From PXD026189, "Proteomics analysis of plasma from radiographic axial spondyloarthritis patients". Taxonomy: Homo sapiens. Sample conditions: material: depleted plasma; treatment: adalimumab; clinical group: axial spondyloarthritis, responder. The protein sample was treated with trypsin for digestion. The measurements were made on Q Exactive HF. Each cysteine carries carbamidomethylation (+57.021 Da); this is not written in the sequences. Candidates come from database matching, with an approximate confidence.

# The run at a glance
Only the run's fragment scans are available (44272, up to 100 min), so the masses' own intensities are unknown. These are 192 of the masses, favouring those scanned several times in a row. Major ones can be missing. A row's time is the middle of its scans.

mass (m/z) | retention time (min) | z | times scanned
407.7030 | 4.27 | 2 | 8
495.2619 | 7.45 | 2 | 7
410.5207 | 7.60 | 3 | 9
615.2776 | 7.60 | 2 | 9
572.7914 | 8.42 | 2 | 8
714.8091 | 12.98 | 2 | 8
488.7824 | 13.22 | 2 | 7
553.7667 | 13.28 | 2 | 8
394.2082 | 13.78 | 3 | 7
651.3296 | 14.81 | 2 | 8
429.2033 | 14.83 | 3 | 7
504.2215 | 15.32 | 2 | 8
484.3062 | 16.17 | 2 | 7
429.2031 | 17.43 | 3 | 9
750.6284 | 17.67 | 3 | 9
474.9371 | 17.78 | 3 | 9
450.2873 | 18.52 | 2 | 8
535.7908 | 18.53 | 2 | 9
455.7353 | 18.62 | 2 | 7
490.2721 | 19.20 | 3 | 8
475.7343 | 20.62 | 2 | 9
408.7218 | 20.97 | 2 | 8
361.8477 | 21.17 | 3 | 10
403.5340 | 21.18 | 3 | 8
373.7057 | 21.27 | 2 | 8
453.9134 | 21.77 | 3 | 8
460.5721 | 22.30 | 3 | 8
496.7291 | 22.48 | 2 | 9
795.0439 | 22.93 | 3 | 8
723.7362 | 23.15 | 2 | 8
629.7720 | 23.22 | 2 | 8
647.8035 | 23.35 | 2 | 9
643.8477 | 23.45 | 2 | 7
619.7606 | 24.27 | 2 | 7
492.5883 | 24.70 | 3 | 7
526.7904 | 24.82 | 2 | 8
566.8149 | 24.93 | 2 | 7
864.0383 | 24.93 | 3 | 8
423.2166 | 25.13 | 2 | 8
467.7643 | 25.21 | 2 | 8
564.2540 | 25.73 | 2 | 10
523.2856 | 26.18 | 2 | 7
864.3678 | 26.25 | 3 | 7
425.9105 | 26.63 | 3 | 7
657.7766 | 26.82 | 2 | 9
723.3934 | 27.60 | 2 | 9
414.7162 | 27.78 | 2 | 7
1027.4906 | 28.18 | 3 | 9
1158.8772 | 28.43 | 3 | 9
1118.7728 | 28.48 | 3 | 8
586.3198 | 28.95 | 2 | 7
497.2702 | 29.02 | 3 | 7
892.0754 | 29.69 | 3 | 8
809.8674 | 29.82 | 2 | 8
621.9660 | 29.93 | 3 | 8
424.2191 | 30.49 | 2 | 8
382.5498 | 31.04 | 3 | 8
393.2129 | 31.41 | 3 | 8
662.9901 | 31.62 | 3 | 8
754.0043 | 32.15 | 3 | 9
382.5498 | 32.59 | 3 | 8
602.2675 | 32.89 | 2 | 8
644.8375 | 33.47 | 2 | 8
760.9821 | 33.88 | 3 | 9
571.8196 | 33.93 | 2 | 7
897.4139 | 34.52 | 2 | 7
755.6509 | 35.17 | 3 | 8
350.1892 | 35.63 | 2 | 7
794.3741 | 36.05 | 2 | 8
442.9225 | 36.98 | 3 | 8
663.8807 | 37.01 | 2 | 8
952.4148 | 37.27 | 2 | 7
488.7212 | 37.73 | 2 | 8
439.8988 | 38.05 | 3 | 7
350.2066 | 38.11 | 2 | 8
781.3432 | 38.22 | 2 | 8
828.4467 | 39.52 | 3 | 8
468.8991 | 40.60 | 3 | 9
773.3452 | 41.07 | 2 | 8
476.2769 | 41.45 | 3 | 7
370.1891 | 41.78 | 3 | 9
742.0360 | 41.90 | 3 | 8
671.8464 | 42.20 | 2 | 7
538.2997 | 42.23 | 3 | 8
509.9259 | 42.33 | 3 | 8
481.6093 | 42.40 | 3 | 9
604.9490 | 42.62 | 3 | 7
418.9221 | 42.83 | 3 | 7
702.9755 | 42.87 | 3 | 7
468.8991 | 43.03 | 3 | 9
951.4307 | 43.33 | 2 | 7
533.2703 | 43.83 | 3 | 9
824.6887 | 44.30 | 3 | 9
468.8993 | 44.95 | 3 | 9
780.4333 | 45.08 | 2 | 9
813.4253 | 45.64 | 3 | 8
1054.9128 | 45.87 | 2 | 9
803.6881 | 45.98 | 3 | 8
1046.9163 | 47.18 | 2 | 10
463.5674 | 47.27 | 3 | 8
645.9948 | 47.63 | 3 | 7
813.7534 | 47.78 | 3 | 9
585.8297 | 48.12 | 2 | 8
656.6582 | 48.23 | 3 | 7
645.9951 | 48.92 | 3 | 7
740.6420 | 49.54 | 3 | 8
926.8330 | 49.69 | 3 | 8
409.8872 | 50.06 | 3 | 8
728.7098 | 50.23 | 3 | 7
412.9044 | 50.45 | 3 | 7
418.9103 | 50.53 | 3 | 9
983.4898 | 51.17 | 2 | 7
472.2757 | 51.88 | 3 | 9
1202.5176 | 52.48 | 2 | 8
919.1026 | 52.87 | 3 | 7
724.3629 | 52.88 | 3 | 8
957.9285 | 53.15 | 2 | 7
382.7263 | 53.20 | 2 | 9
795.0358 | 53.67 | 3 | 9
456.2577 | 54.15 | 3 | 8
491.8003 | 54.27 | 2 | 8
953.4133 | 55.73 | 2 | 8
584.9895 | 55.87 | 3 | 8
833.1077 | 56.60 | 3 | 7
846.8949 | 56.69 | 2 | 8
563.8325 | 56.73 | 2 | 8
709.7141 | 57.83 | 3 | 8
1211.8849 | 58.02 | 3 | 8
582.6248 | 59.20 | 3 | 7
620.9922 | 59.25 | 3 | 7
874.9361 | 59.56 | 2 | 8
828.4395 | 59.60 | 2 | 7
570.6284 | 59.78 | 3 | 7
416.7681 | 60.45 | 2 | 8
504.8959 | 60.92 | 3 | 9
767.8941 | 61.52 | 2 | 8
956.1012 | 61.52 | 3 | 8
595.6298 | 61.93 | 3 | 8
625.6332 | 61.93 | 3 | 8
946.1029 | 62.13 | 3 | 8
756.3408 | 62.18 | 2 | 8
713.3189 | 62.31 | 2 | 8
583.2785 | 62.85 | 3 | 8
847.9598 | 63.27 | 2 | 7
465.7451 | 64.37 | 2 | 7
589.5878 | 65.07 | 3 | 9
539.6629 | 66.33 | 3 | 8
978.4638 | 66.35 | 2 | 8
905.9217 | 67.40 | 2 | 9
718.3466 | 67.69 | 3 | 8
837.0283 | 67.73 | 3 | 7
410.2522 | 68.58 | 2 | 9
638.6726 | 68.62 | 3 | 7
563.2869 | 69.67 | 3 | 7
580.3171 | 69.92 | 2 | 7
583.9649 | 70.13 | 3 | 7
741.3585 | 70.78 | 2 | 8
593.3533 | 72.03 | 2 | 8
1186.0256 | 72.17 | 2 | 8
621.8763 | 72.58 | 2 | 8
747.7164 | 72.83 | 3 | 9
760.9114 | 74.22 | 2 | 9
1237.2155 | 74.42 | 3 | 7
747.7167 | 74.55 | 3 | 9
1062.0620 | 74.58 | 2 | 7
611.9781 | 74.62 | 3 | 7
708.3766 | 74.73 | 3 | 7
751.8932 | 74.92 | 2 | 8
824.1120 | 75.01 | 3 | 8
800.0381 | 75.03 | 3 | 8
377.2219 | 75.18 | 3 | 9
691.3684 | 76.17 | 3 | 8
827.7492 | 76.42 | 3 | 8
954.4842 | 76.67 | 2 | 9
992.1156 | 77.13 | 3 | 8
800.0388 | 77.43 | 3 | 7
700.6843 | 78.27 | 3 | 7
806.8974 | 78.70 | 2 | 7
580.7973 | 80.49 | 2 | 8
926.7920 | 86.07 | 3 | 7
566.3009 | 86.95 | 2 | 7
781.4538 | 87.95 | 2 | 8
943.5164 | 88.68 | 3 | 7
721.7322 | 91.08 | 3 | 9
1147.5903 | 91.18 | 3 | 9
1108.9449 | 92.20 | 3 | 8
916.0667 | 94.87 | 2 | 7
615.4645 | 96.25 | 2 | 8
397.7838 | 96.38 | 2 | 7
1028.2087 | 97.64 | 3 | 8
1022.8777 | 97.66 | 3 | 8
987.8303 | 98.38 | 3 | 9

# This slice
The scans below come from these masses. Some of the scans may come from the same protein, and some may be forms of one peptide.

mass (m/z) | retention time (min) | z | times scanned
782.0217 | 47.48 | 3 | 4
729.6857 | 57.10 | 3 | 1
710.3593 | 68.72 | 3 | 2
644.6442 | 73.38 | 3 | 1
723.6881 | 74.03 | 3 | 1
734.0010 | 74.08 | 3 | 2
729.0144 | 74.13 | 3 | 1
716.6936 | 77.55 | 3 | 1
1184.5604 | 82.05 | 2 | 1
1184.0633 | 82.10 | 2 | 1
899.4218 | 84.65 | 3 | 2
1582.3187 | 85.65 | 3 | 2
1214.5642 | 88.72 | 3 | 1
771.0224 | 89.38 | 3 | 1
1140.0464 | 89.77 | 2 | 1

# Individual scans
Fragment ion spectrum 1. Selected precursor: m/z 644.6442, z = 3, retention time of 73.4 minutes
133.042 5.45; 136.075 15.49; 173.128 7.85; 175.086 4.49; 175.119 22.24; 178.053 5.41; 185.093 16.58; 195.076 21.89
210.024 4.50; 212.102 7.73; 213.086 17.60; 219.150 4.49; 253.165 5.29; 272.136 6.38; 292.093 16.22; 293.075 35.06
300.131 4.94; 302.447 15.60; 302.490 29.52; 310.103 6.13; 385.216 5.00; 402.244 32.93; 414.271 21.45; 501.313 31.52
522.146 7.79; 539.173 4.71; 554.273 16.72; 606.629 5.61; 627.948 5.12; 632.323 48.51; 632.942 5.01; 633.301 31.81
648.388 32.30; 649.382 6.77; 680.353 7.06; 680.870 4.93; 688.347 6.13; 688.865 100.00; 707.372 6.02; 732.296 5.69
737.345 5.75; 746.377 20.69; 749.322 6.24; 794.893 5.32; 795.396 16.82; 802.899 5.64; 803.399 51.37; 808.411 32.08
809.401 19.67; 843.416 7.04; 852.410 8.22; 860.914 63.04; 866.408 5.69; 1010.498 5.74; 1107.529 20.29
Peak annotations:
* 175.119 = y(1)
* 402.244 = y(3)
* 501.313 = y(4)
* 648.388 = y(5)
* 808.411 = y(6)
* 1107.529 = y(8)
* 554.273 = y(8)(2+)
* 632.323 = y(9)(2+)
* 688.865 = y(10)(2+)
* 746.377 = y(11)(2+)
* 803.399 = y(12)(2+)
* 860.914 = y(13)(2+)
* 606.629 = y(14)(3+)
* 212.102 = b(2)
* 272.136 = y(2)-NH3
* 385.216 = y(3)-NH3
* 680.353 = y(10)-NH3(2+)
* 794.893 = y(12)-NH3(2+)
* 195.076 = b(2)-NH3
* 310.103 = b(3)-NH3
* 539.173 = b(5)-NH3
* 185.093 = int PD-CO
* 213.086 = int PD
* 300.131 = int PW[Oxidation]
* 133.042 = C(cam) immonium
Assignment: NPDNDIRPW[Oxidation]CFVLNR, probability 70%
Protein: Coagulation factor XII (F12, P00748), if the peptide is right

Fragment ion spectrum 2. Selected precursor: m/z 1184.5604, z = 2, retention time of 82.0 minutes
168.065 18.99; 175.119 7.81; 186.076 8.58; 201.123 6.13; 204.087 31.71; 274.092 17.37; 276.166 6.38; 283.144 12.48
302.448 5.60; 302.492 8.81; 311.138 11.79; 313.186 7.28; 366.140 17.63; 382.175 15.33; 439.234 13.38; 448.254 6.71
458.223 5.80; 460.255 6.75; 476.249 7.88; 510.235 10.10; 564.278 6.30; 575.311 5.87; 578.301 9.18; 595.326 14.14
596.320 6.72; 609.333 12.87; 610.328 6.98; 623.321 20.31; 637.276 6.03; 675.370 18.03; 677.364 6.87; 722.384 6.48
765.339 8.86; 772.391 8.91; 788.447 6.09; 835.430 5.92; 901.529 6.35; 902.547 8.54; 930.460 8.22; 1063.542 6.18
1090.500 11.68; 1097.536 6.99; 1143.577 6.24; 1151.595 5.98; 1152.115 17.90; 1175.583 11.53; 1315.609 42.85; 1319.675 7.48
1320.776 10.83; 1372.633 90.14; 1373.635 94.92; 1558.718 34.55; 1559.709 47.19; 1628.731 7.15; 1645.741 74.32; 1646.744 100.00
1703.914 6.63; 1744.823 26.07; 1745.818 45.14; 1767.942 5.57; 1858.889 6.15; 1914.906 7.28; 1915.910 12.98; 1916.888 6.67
Peak annotations:
* 175.119 = y(1)
* 276.166 = y(2)
* 439.234 = y(3)
* 609.333 = y(5)
* 772.391 = y(6)
* 930.460 = y(8)
* 1090.500 = y(9)
* 1315.609 = y(11)
* 1372.633 = y(12)
* 1558.718 = y(13)
* 1645.741 = y(14)
* 1744.823 = y(15)
* 1914.906 = y(17)
* 311.138 = b(2)
* 382.175 = b(3)
* 510.235 = b(5)
* 623.321 = b(6)
* 722.384 = b(7)
* 1628.731 = y(14)-NH3
* 283.144 = a(2)
* 595.326 = a(6)
* 313.186 = int AAGL
* 1373.635 = y(12)+i
* 1559.709 = y(13)+i
* 1646.744 = y(14)+i
* 1745.818 = y(15)+i
* 1915.910 = y(17)+i
Assignment: FYAAGLVSWGPQCGTYGLYTR picked at isotope +1, probability 85%
Protein: Complement C1s subcomponent (C1S, P09871)

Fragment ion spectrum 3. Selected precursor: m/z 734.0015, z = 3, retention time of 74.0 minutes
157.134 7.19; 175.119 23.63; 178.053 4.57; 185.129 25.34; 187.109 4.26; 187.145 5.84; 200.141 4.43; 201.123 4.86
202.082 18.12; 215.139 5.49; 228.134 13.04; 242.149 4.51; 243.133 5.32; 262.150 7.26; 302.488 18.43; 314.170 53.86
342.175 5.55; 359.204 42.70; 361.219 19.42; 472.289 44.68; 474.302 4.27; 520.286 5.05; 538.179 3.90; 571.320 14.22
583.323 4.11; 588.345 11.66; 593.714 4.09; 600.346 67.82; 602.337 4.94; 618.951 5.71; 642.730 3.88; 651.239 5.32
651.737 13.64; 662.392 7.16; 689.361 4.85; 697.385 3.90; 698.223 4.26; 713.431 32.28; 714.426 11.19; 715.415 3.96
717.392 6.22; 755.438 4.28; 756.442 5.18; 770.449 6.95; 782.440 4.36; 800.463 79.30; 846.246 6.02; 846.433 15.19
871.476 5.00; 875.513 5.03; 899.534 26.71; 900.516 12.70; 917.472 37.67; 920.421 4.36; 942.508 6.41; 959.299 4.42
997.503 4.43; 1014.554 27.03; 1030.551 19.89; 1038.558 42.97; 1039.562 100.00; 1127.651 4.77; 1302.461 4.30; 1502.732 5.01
Peak annotations:
* 175.119 = y(1)
* 262.150 = y(2)
* 359.204 = y(3)
* 472.289 = y(4)
* 600.346 = y(5)
* 713.431 = y(6)
* 800.463 = y(7)
* 899.534 = y(8)
* 1014.554 = y(9)
* 1127.651 = y(10)
* 959.299 = b(8)
* 593.714 = b(10)(2+)
* 651.239 = b(11)(2+)
* 342.175 = y(3)-NH3
* 228.134 = y(4)-NH3(2+)
* 583.323 = y(5)-NH3
* 782.440 = y(7)-H2O
* 642.730 = b(11)-NH3(2+)
* 187.109 = int VS
* 201.123 = int SL
* 215.139 = int EL-CO
* 242.149 = int LQ
* 243.133 = int EL
Assignment: DAPDHQELNLDVSLQLPSR and an iron(III) ion in place of three protons (+52.911 Da), position not fixed by the fragments, probability 90%
Protein: Complement C3 (C3, P01024)

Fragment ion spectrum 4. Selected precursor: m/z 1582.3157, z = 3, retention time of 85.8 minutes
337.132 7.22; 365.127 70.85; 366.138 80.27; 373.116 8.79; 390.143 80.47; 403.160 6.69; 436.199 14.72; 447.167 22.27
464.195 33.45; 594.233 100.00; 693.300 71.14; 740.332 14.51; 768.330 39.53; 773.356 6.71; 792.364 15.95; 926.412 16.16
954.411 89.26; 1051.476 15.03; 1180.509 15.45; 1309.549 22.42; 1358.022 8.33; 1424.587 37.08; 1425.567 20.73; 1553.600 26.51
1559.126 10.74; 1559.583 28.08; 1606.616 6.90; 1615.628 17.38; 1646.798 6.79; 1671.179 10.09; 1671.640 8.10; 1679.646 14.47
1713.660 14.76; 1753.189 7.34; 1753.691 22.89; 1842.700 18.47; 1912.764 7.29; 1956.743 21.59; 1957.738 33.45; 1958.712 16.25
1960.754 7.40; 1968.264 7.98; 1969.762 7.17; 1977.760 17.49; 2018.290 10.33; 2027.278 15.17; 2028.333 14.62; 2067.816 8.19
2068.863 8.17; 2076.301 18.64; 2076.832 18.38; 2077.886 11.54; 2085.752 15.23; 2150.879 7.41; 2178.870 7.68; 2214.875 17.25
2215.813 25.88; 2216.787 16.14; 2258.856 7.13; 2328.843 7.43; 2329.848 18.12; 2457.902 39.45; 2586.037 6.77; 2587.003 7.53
Peak annotations:
* 390.143 = y(3)
* 447.167 = y(4)
* 594.233 = y(5)
* 693.300 = y(6)
* 792.364 = y(7)
* 403.160 = b(3)
* 768.330 = b(6)
* 954.411 = b(7)
* 1051.476 = b(8)
* 1180.509 = b(9)
* 1309.549 = b(10)
* 1424.587 = b(11)
* 1553.600 = b(12)
* 1713.660 = b(13)
* 1842.700 = b(14)
* 1957.738 = b(15)
* 2215.813 = b(17)
* 2329.848 = b(18)
* 2457.902 = b(19)
* 2586.037 = b(20)
* 1615.628 = b(25)(2+)
* 1679.646 = b(27)(2+)
* 1753.189 = b(28)(2+)
* 373.116 = y(3)-NH3
* 1606.616 = b(25)-H2O(2+)
* 1671.179 = b(27)-NH3(2+)
* 1968.264 = b(32)-H2O(2+)
* 2018.290 = b(33)-NH3(2+)
* 2067.816 = b(34)-NH3(2+)
* 740.332 = a(6)
* 926.412 = a(7)
* 365.127 = int FGC
* 464.195 = int VFGC
* 1753.691 = b(28)(2+)+i
Assignment: DTWVEHWPEEDECQ[Deamidated]DEENQKQCQDLGAFTESMVVFGCPN, probability 75%; alternatively DTWVEHWPEEDECQDEEN[Deamidated]QKQCQDLGAFTESMVVFGCPN, probability 10%; alternatively DTWVEHWPEEDECQDEENQ[Deamidated]KQCQDLGAFTESMVVFGCPN, probability 5%
These differ only in where the modification sits.
Protein: Complement C3 (C3, P01024)

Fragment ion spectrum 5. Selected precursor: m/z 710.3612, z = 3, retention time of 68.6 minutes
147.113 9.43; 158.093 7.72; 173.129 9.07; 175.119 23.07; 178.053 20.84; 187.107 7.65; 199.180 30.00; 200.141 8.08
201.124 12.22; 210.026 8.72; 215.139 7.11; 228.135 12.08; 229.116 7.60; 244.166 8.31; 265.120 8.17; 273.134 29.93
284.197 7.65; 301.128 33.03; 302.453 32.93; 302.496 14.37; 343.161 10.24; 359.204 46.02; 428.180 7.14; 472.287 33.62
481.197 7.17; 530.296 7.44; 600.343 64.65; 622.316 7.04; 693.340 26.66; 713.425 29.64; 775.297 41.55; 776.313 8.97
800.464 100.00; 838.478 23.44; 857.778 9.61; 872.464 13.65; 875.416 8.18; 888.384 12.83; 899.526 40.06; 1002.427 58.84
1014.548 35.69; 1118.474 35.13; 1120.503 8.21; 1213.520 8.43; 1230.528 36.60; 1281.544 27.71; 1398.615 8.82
Peak annotations:
* 175.119 = y(1)
* 359.204 = y(3)
* 472.287 = y(4)
* 600.343 = y(5)
* 713.425 = y(6)
* 800.464 = y(7)
* 899.526 = y(8)
* 1014.548 = y(9)
* 775.297 = b(7)
* 888.384 = b(8)
* 1002.427 = b(9)
* 1230.528 = b(11)
* 158.093 = y(1)-NH3
* 228.135 = y(4)-NH3(2+)
* 1213.520 = b(11)-NH3
* 1398.615 = b(13)-H2O
* 173.129 = int SL-CO
* 187.107 = int VS
* 201.124 = int SL
* 229.116 = int LD
* 343.161 = int NLD
Assignment: D[Dehydrated]APDHQELNLDVSLQLPSR, probability 35%; alternatively DAPD[Dehydrated]HQELNLDVSLQLPSR, probability 35%; alternatively DAPDHQE[Dehydrated]LNLDVSLQLPSR, probability 20%
These differ only in where the modification sits.
Protein: Complement C3 (C3, P01024)

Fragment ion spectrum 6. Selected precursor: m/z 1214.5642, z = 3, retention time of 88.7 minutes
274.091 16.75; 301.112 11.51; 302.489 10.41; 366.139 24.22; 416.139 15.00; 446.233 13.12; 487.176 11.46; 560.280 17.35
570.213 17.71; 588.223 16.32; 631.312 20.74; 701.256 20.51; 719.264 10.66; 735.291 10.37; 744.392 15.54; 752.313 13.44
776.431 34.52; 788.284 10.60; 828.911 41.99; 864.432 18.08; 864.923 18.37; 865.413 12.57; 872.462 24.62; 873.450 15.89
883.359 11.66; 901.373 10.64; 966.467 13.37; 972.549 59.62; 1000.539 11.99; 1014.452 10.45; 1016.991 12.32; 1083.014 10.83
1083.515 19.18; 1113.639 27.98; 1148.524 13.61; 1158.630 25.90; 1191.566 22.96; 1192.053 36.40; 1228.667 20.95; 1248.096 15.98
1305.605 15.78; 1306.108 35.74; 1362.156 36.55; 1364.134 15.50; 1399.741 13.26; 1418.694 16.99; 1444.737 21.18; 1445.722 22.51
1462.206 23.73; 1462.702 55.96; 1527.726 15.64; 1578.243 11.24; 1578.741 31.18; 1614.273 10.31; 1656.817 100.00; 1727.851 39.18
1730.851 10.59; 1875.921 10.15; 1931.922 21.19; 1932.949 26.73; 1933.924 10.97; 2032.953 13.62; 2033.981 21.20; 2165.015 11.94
Peak annotations:
* 446.233 = y(4)
* 560.280 = y(5)
* 631.312 = y(6)
* 744.392 = y(7)
* 872.462 = y(8)
* 1000.539 = y(9)
* 1113.639 = y(10)
* 1228.667 = y(11)
* 1444.737 = y(13)
* 1656.817 = y(15)
* 828.911 = y(15)(2+)
* 1727.851 = y(16)
* 864.432 = y(16)(2+)
* 1931.922 = y(18)
* 966.467 = y(18)(2+)
* 2032.953 = y(19)
* 1016.991 = y(19)(2+)
* 1191.566 = y(22)(2+)
* 1248.096 = y(23)(2+)
* 1305.605 = y(24)(2+)
* 1362.156 = y(25)(2+)
* 1418.694 = y(26)(2+)
* 1462.206 = y(27)(2+)
* 1527.726 = y(28)(2+)
* 1578.243 = y(29)(2+)
* 301.112 = b(3)
* 416.139 = b(4)
* 487.176 = b(5)
* 588.223 = b(6)
* 719.264 = b(7)
* 570.213 = b(6)-H2O
* 701.256 = b(7)-H2O
* 788.284 = b(8)-H2O
* 901.373 = b(9)-H2O
* 1014.452 = b(10)-H2O
* 1306.108 = y(24)(2+)+i
* 1462.702 = y(27)(2+)+i
* 1578.741 = y(29)(2+)+i
Assignment: GDQDATMSILDISMMTGFAPDTDDLKQLANGVDR, probability 99%
Protein: Complement C3 (C3, P01024)

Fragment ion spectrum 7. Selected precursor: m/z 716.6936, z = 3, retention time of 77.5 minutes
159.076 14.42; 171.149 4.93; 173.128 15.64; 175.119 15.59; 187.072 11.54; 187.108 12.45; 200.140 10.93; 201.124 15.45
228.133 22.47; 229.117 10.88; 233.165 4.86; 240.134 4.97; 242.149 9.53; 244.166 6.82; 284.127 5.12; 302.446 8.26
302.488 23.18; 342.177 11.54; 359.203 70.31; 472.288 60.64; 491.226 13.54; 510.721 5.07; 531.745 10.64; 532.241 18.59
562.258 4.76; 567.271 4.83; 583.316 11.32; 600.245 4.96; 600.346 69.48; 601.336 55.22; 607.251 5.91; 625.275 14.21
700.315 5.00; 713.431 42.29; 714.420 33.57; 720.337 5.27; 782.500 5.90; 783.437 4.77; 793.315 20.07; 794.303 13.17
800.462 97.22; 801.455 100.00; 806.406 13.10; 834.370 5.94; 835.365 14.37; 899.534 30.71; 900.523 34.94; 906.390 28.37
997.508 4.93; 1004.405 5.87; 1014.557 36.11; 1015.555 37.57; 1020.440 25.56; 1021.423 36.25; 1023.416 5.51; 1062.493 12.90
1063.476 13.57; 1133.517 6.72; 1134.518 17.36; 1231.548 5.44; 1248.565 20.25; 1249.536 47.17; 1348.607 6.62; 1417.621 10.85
Against scan 3, the neutral mass is about 51.92 Da lighter. Recurring here: that scan's y(1), y(3), y(4), y(5), y(6), y(7), y(8) and y(9). Moved by the same mass, divided by the ion's charge: scan 3's b(11)(2+) to 625.275.
Peak annotations:
* 175.119 = y(1)
* 359.203 = y(3)
* 472.288 = y(4)
* 600.346 = y(5)
* 713.431 = y(6)
* 800.462 = y(7)
* 899.534 = y(8)
* 1014.557 = y(9)
* 187.072 = b(2)
* 284.127 = b(3)
* 793.315 = b(7)
* 906.390 = b(8)
* 1021.423 = b(9)
* 1134.518 = b(10)
* 1249.536 = b(11)
* 625.275 = b(11)(2+)
* 1348.607 = b(12)
* 342.177 = y(3)-NH3
* 228.133 = y(4)-NH3(2+)
* 583.316 = y(5)-NH3
* 783.437 = y(7)-NH3
* 1004.405 = b(9)-NH3
* 1417.621 = b(13)-H2O
* 159.076 = a(2)
* 173.128 = int SL-CO
* 187.108 = int VS
* 201.124 = int SL
* 229.117 = int LN[Deamidated]
* 242.149 = int LQ
* 607.251 = int PDHQE
* 720.337 = int PDHQEL
* 1015.555 = y(9)+i
Assignment: DAPDHQELN[Deamidated]LDVSLQLPSR, probability 75%; alternatively DAPDHQELNLDVSLQLPSR picked at isotope +1, probability 10%; alternatively DAPDHQ[Deamidated]ELNLDVSLQLPSR, probability 5%
Protein: Complement C3 (C3, P01024)

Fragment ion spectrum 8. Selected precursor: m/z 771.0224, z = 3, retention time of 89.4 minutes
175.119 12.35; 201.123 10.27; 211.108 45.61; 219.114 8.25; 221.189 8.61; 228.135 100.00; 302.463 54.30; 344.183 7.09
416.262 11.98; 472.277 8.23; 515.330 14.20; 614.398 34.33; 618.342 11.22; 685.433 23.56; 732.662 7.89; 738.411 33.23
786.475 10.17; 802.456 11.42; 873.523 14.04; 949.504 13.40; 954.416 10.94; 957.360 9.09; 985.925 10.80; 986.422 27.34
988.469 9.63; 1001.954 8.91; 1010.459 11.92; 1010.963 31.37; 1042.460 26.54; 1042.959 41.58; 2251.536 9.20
Peak annotations:
* 618.342 = y(5)
* 802.456 = y(7)
* 949.504 = y(8)
* 985.925 = y(16)(2+)
* 1042.460 = y(17)(2+)
* 228.135 = b(2)
* 957.360 = b(8)
* 472.277 = y(4)-NH3
* 1010.459 = y(17)-CH4SO(2+)
* 211.108 = b(2)-NH3
* 1042.959 = y(17)(2+)+i
Assignment: VQLSNDFDEYIM[Oxidation]AIEQTIK plus a calcium ion in place of two protons (+37.947 Da), site not determined, probability 40%
Protein: Complement C3 (C3, P01024), if the peptide is right

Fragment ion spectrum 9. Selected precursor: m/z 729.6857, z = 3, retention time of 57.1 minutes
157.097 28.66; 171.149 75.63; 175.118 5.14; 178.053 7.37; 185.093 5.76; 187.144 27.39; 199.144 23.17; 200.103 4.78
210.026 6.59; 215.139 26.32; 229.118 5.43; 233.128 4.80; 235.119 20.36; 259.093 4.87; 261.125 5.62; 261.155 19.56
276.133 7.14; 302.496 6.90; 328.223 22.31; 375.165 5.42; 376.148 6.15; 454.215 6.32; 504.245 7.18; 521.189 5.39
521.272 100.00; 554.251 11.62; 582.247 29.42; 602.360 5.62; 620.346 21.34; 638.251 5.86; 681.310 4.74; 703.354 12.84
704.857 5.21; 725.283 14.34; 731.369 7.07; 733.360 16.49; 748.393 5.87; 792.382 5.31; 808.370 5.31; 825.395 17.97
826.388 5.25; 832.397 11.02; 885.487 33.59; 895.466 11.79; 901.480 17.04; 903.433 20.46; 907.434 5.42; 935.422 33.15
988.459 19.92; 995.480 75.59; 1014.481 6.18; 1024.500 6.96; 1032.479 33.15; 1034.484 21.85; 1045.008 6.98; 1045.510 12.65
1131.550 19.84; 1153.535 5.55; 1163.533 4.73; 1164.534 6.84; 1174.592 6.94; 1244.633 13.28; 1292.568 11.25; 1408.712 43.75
Peak annotations:
* 261.155 = y(2)
* 521.272 = y(4)
* 620.346 = y(5)
* 748.393 = y(6)
* 895.466 = y(7)
* 1024.500 = y(8)
* 1153.535 = y(9)
* 638.251 = b(6)
* 725.283 = b(7)
* 935.422 = b(9)
* 1034.484 = b(10)
* 1163.533 = b(11)
* 1292.568 = b(12)
* 504.245 = y(4)-NH3
* 731.369 = y(6)-NH3
* 375.165 = int PYN
Assignment: SSN[Deamidated]NPHSPIVEEFQVPYNK, probability 50%; alternatively SSNN[Deamidated]PHSPIVEEFQVPYNK, probability 45%
These differ only in where the modification sits.
Protein: Complement C1s subcomponent (C1S, P09871)

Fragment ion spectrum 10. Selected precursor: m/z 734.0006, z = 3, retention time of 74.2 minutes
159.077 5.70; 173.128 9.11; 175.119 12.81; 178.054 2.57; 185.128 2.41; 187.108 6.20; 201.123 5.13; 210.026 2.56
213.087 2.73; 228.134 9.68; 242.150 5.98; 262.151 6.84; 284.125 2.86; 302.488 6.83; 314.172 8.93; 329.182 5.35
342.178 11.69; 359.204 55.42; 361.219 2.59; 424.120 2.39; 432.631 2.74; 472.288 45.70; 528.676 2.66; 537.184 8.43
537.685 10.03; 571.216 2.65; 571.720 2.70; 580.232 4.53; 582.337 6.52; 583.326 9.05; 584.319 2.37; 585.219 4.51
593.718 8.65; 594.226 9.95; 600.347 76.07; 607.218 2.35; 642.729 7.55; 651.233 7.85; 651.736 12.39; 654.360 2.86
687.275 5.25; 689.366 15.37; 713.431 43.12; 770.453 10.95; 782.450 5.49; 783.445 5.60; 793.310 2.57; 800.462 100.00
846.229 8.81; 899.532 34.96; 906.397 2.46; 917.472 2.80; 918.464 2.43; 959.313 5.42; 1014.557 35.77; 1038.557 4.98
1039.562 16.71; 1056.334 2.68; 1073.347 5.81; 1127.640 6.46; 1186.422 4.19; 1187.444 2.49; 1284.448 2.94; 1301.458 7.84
Same precursor as scan 3 and at about the same time. Recurring here: that scan's y(3), y(4), y(5), y(6), y(7), y(8), y(9) and y(10).
Peak annotations:
* 175.119 = y(1)
* 262.151 = y(2)
* 359.204 = y(3)
* 472.288 = y(4)
* 600.347 = y(5)
* 713.431 = y(6)
* 800.462 = y(7)
* 899.532 = y(8)
* 1014.557 = y(9)
* 1127.640 = y(10)
* 284.125 = b(3)
* 846.229 = b(7)
* 959.313 = b(8)
* 1073.347 = b(9)
* 537.184 = b(9)(2+)
* 1186.422 = b(10)
* 593.718 = b(10)(2+)
* 1301.458 = b(11)
* 651.233 = b(11)(2+)
* 342.178 = y(3)-NH3
* 228.134 = y(4)-NH3(2+)
* 582.337 = y(5)-H2O
* 583.326 = y(5)-NH3
* 782.450 = y(7)-H2O
* 1056.334 = b(9)-NH3
* 159.077 = a(2)
* 173.128 = int SL-CO
* 187.108 = int VS
* 201.123 = int SL
* 242.150 = int LQ
* 329.182 = int SLQ
* 537.685 = b(9)(2+)+i
* 651.736 = b(11)(2+)+i
Assignment: DAPDHQELNLDVSLQLPSR plus an iron(III) ion in place of three protons (+52.911 Da), site not determined, probability 90%
Protein: Complement C3 (C3, P01024)

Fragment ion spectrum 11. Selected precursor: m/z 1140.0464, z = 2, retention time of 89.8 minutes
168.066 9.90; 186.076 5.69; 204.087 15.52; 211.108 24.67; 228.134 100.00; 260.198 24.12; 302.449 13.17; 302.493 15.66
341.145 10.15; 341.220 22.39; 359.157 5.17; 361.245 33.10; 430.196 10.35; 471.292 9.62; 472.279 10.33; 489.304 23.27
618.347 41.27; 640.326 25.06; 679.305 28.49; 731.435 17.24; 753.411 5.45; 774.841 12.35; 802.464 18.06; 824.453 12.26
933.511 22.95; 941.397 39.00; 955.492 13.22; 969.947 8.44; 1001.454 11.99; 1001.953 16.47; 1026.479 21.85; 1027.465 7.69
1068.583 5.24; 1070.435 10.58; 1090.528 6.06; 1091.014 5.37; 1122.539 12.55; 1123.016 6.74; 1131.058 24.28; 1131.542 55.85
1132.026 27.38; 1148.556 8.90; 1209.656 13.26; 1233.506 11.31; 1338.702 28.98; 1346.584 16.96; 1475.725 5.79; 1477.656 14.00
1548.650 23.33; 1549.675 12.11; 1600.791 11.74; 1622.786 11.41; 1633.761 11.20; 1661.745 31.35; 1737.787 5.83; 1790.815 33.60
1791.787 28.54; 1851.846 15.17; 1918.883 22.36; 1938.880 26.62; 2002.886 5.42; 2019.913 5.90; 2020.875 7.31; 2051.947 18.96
Peak annotations:
* 260.198 = y(2)
* 361.245 = y(3)
* 489.304 = y(4)
* 618.347 = y(5)
* 731.435 = y(6)
* 802.464 = y(7)
* 933.511 = y(8)
* 1209.656 = y(10)
* 1338.702 = y(11)
* 1475.725 = y(12)
* 1622.786 = y(13)
* 1737.787 = y(14)
* 1851.846 = y(15)
* 1938.880 = y(16)
* 969.947 = y(16)(2+)
* 2051.947 = y(17)
* 1026.479 = y(17)(2+)
* 1090.528 = y(18)(2+)
* 228.134 = b(2)
* 341.220 = b(3)
* 941.397 = b(8)
* 1070.435 = b(9)
* 1233.506 = b(10)
* 1346.584 = b(11)
* 1477.656 = b(12)
* 1548.650 = b(13)
* 1661.745 = b(14)
* 1790.815 = b(15)
* 1918.883 = b(16)
* 2019.913 = b(17)
* 471.292 = y(4)-H2O
* 472.279 = y(4)-NH3
* 211.108 = b(2)-NH3
* 2002.886 = b(17)-NH3
* 1633.761 = a(14)
* 1131.058 = precursor-H2O(2+)
* 1131.542 = precursor-NH3(2+)
* 341.145 = int EQT-H2O
* 359.157 = int EQT
* 430.196 = int LSND
Assignment: VQLSNDFDEYIMAIEQTIK and a sodium ion in place of a proton (+21.982 Da), position not fixed by the fragments, probability 90%
Protein: Complement C3 (C3, P01024)

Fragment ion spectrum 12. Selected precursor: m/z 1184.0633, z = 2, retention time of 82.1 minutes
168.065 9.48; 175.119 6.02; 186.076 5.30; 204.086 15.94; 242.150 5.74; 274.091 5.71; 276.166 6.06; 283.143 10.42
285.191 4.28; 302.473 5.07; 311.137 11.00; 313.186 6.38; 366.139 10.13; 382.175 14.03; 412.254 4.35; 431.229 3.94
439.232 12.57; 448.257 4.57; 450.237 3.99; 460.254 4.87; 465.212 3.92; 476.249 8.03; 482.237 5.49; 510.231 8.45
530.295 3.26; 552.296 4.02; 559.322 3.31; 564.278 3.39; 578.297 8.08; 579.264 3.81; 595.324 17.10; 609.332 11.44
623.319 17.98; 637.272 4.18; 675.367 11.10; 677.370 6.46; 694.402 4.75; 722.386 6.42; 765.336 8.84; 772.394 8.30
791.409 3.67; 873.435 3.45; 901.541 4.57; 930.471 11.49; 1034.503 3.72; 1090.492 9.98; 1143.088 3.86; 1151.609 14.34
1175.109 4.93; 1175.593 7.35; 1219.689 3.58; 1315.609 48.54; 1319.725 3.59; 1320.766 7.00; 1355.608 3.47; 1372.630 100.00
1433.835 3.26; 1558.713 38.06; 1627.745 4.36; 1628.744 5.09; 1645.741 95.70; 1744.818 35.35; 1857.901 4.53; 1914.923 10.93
Peak annotations:
* 175.119 = y(1)
* 276.166 = y(2)
* 439.232 = y(3)
* 609.332 = y(5)
* 772.394 = y(6)
* 873.435 = y(7)
* 930.471 = y(8)
* 1090.492 = y(9)
* 1315.609 = y(11)
* 1372.630 = y(12)
* 1558.713 = y(13)
* 1645.741 = y(14)
* 1744.818 = y(15)
* 1857.901 = y(16)
* 1914.923 = y(17)
* 311.137 = b(2)
* 382.175 = b(3)
* 510.231 = b(5)
* 623.319 = b(6)
* 722.386 = b(7)
* 1355.608 = y(12)-NH3
* 1627.745 = y(14)-H2O
* 1628.744 = y(14)-NH3
* 791.409 = b(8)-H2O
* 1034.503 = b(10)-H2O
* 283.143 = a(2)
* 482.237 = a(5)
* 595.324 = a(6)
* 242.150 = int AGL
* 313.186 = int AAGL
Assignment: FYAAGLVSWGPQCGTYGLYTR, probability 99%
Protein: Complement C1s subcomponent (C1S, P09871)

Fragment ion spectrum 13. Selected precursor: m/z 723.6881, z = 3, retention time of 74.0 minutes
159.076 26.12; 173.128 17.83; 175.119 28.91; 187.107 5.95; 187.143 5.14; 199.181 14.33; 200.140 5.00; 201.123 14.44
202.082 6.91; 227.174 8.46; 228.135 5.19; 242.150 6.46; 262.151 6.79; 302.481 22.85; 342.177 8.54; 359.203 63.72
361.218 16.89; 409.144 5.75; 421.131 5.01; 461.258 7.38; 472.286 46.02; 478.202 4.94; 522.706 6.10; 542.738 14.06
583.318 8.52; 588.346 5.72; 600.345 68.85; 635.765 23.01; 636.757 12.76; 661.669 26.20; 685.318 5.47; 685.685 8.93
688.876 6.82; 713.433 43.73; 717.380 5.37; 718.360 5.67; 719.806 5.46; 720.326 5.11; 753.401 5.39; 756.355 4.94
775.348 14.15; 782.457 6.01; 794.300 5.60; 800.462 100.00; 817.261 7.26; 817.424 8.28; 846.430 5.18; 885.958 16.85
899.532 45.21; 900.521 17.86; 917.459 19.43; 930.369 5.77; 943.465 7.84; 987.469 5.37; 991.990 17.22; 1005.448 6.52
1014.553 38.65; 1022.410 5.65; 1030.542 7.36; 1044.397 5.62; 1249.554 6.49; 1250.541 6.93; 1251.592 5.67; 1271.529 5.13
Relative to scan 10, the neutral mass is about 30.94 Da lighter. Recurring here: scan 10's y(1), y(2), y(3), y(4), y(5), y(6), y(7) and y(8). Moved by the same mass, divided by the ion's charge: that scan's b(11)(2+) to 635.765.
Peak annotations:
* 175.119 = y(1)
* 262.151 = y(2)
* 359.203 = y(3)
* 472.286 = y(4)
* 600.345 = y(5)
* 713.433 = y(6)
* 800.462 = y(7)
* 899.532 = y(8)
* 688.876 = y(12)(2+)
* 753.401 = y(13)(2+)
* 817.424 = y(14)(2+)
* 885.958 = y(15)(2+)
* 943.465 = y(16)(2+)
* 991.990 = y(17)(2+)
* 661.669 = y(17)(3+)
* 635.765 = b(11)(2+)
* 342.177 = y(3)-NH3
* 228.135 = y(4)-NH3(2+)
* 583.318 = y(5)-NH3
* 782.457 = y(7)-H2O
* 719.806 = b(13)-H2O(2+)
* 159.076 = a(2)
* 173.128 = int SL-CO
* 187.107 = int VS
* 201.123 = int SL
* 242.150 = int LQ
* 478.202 = int PDHQ
* 720.326 = int PDHQEL
Assignment: DAPDHQELNLDVSLQLPSR + a sodium ion in place of a proton (+21.982 Da) (site open), probability 90%
Protein: Complement C3 (C3, P01024)

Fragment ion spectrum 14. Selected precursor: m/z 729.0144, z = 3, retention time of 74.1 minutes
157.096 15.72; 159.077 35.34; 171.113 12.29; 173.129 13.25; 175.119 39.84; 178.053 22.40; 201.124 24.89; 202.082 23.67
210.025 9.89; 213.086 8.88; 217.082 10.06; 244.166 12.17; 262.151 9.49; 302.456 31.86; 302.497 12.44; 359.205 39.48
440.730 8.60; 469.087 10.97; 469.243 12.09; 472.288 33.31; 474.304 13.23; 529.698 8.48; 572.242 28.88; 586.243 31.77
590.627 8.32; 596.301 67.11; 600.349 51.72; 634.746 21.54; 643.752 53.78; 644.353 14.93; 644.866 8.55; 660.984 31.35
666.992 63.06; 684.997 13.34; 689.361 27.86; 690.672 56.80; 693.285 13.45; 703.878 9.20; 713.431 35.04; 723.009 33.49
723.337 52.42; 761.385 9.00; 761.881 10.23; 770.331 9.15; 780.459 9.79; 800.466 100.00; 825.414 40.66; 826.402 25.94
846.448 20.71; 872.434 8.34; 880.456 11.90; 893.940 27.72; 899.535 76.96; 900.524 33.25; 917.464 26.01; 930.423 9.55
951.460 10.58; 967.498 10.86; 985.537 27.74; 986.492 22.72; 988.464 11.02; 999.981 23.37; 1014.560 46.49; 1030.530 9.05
Against scan 10, the neutral mass is about 14.96 Da lighter. The peaks in common include scan 10's y(2), y(3), y(4), y(5), y(6), y(7), y(8) and y(9). Shifted by that mass, divided by the ion's charge: scan 10's b(9)(2+) to 529.698, b(10)(2+) to 586.243, b(11)(2+) to 643.752.
Peak annotations:
* 175.119 = y(1)
* 262.151 = y(2)
* 359.205 = y(3)
* 472.288 = y(4)
* 600.349 = y(5)
* 713.431 = y(6)
* 800.466 = y(7)
* 899.535 = y(8)
* 1014.560 = y(9)
* 761.385 = y(13)(2+)
* 825.414 = y(14)(2+)
* 893.940 = y(15)(2+)
* 951.460 = y(16)(2+)
* 999.981 = y(17)(2+)
* 666.992 = y(17)(3+)
* 690.672 = y(18)(3+)
* 529.698 = b(9)(2+)
* 586.243 = b(10)(2+)
* 643.752 = b(11)(2+)
* 693.285 = b(12)(2+)
* 634.746 = b(11)-H2O(2+)
* 159.077 = a(2)
* 723.009 = precursor-H2O(3+)
* 723.337 = precursor-NH3(3+)
* 173.129 = int SL-CO
* 201.124 = int SL
* 213.086 = int PD
* 761.881 = y(13)(2+)+i
Assignment: DAPDHQELNLDVSLQLPSR + a potassium ion in place of a proton (+37.956 Da) (site open), probability 90%
Protein: Complement C3 (C3, P01024)

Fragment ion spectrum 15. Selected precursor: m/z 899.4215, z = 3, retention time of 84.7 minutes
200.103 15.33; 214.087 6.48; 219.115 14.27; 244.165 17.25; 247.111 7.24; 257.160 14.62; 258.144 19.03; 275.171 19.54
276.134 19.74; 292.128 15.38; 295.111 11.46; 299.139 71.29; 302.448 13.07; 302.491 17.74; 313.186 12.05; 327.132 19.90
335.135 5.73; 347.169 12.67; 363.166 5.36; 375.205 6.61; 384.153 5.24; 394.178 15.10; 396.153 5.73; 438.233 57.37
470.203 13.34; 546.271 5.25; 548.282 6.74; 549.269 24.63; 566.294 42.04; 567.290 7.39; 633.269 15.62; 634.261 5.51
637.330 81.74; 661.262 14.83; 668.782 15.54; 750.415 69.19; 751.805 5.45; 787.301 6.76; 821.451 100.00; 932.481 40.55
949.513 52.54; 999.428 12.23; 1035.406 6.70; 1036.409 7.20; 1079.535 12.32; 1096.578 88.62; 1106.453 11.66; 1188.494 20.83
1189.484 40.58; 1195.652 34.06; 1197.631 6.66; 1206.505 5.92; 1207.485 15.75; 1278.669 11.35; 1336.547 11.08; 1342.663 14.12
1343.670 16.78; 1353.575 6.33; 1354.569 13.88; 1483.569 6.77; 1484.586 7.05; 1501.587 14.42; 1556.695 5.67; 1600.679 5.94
Peak annotations:
* 275.171 = y(2)
* 438.233 = y(3)
* 566.294 = y(4)
* 637.330 = y(5)
* 750.415 = y(6)
* 821.451 = y(7)
* 949.513 = y(8)
* 1096.578 = y(9)
* 1195.652 = y(10)
* 327.132 = b(2)
* 384.153 = b(3)
* 661.262 = b(6)
* 1206.505 = b(12)
* 1353.575 = b(13)
* 257.160 = y(2)-H2O
* 258.144 = y(2)-NH3
* 548.282 = y(4)-H2O
* 549.269 = y(4)-NH3
* 932.481 = y(8)-NH3
* 787.301 = b(8)-H2O
* 1188.494 = b(12)-H2O
* 1189.484 = b(12)-NH3
* 1336.547 = b(13)-NH3
* 1483.569 = b(14)-NH3
* 299.139 = a(2)
* 633.269 = a(6)
* 200.103 = int QA
* 219.115 = int M[Oxidation]V-CO
* 247.111 = int M[Oxidation]V
* 276.134 = int FQ
* 292.128 = int QY
* 295.111 = int FM[Oxidation]
* 313.186 = int QAL
* 335.135 = int YGGG
* 347.169 = int FQA
* 363.166 = int AQY
* 375.205 = int VFQ
* 394.178 = int FM[Oxidation]V
* 1354.569 = b(13)+i
Assignment: YYGGGYGSTQATFM[Oxidation]VFQALAQYQK picked at isotope +1, probability 80%; alternatively YYGGGYGSTQ[Deamidated]ATFM[Oxidation]VFQALAQYQK, probability 10%
Deamidation and a 13C precursor both add about 1 Da.
Protein: Complement C3 (C3, P01024)

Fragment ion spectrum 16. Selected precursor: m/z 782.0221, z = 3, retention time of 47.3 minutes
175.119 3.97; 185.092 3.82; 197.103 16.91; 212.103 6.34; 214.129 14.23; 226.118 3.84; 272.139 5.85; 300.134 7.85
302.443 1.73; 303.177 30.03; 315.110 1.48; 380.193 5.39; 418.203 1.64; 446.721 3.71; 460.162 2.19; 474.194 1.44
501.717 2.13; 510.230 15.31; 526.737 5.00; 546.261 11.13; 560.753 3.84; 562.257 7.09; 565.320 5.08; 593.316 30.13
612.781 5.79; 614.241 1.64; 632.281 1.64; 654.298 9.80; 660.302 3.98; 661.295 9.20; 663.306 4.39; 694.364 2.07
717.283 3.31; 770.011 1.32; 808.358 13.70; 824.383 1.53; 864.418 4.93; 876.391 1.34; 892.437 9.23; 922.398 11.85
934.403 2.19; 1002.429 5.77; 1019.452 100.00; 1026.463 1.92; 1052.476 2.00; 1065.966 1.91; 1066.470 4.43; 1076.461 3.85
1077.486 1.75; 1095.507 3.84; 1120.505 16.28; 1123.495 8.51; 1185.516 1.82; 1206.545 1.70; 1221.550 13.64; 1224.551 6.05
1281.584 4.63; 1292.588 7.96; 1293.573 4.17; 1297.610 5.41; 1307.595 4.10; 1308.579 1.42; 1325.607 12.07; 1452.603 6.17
Peak annotations:
* 175.119 = y(1)
* 303.177 = y(2)
* 418.203 = y(3)
* 546.261 = y(4)
* 661.295 = y(5)
* 808.358 = y(6)
* 922.398 = y(7)
* 1019.452 = y(8)
* 510.230 = y(8)(2+)
* 1120.505 = y(9)
* 560.753 = y(9)(2+)
* 1221.550 = y(10)
* 1292.588 = y(11)
* 1452.603 = y(12)
* 1065.966 = y(18)(2+)
* 214.129 = b(2)
* 593.316 = b(6)
* 892.437 = b(8)
* 446.721 = b(8)(2+)
* 1052.476 = b(9)
* 526.737 = b(9)(2+)
* 1123.495 = b(10)
* 562.257 = b(10)(2+)
* 1224.551 = b(11)
* 612.781 = b(11)(2+)
* 1325.607 = b(12)
* 663.306 = b(12)(2+)
* 1002.429 = y(8)-NH3
* 501.717 = y(8)-NH3(2+)
* 197.103 = b(2)-NH3
* 1206.545 = b(11)-H2O
* 1307.595 = b(12)-H2O
* 1308.579 = b(12)-NH3
* 654.298 = b(12)-H2O(2+)
* 1076.461 = b(19)-H2O(2+)
* 565.320 = a(6)
* 1095.507 = a(10)
* 1297.610 = a(12)
* 212.103 = int PN
* 226.118 = int PQ
* 272.139 = int PW[Oxidation]-CO
* 300.134 = int PW[Oxidation]
* 380.193 = int PGPQ
* 460.162 = int PW[Oxidation]C
* 474.194 = int PNFD
* 717.283 = int PNFDQD
* 1066.470 = y(18)(2+)+i
Assignment: GRPGPQPW[Oxidation]CATTPNFDQDQR, probability 65%; alternatively GRPGPQP[Oxidation]WCATTPNFDQDQR, probability 5%
These differ only in where the modification sits.
Protein: Coagulation factor XII (F12, P00748), if the peptide is right

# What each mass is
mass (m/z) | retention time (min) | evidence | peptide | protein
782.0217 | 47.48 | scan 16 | GRPGPQPW[Oxidation]CATTPNFDQDQR (uncertain) | F12, if the peptide is right
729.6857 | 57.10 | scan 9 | SSN[Deamidated]NPHSPIVEEFQVPYNK (site uncertain) | C1S
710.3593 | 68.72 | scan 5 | D[Dehydrated]APDHQELNLDVSLQLPSR (site uncertain) | C3
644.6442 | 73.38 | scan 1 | NPDNDIRPW[Oxidation]CFVLNR (uncertain) | F12, if the peptide is right
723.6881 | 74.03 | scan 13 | DAPDHQELNLDVSLQLPSR + a sodium ion in place of a proton (+21.982 Da) (site open) | C3
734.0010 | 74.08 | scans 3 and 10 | DAPDHQELNLDVSLQLPSR, carrying an iron(III) ion in place of three protons (+52.911 Da) at an undetermined site | C3
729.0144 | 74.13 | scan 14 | DAPDHQELNLDVSLQLPSR, carrying a potassium ion in place of a proton (+37.956 Da) at an undetermined site | C3
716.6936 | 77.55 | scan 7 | DAPDHQELN[Deamidated]LDVSLQLPSR (modification uncertain) | C3
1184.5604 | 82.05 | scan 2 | FYAAGLVSWGPQCGTYGLYTR picked at isotope +1 | C1S
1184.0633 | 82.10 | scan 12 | FYAAGLVSWGPQCGTYGLYTR | C1S
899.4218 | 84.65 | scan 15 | YYGGGYGSTQATFM[Oxidation]VFQALAQYQK picked at isotope +1 (uncertain) | C3
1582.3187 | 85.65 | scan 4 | DTWVEHWPEEDECQ[Deamidated]DEENQKQCQDLGAFTESMVVFGCPN (site uncertain) | C3
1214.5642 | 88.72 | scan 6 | GDQDATMSILDISMMTGFAPDTDDLKQLANGVDR | C3
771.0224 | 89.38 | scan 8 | VQLSNDFDEYIM[Oxidation]AIEQTIK + a calcium ion in place of two protons (+37.947 Da) (site open) (only a guess) | C3, if the peptide is right
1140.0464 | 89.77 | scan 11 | VQLSNDFDEYIMAIEQTIK and a sodium ion in place of a proton (+21.982 Da), position not fixed by the fragments | C3

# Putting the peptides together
- Scans 2, 9 and 12: 2 peptides of Complement C1s subcomponent (C1S, P09871). These scans cover residues 87-105 and 647-667 of its 688 residues.
- Scans 3, 4, 5, 6, 7, 10, 11, 13, 14 and 15: 5 peptides of Complement C3 (C3, P01024). These scans cover residues 1261-1303, 1394-1427, 1552-1570 and 1625-1663 of its 1663 residues. Scan 8 may belong here too.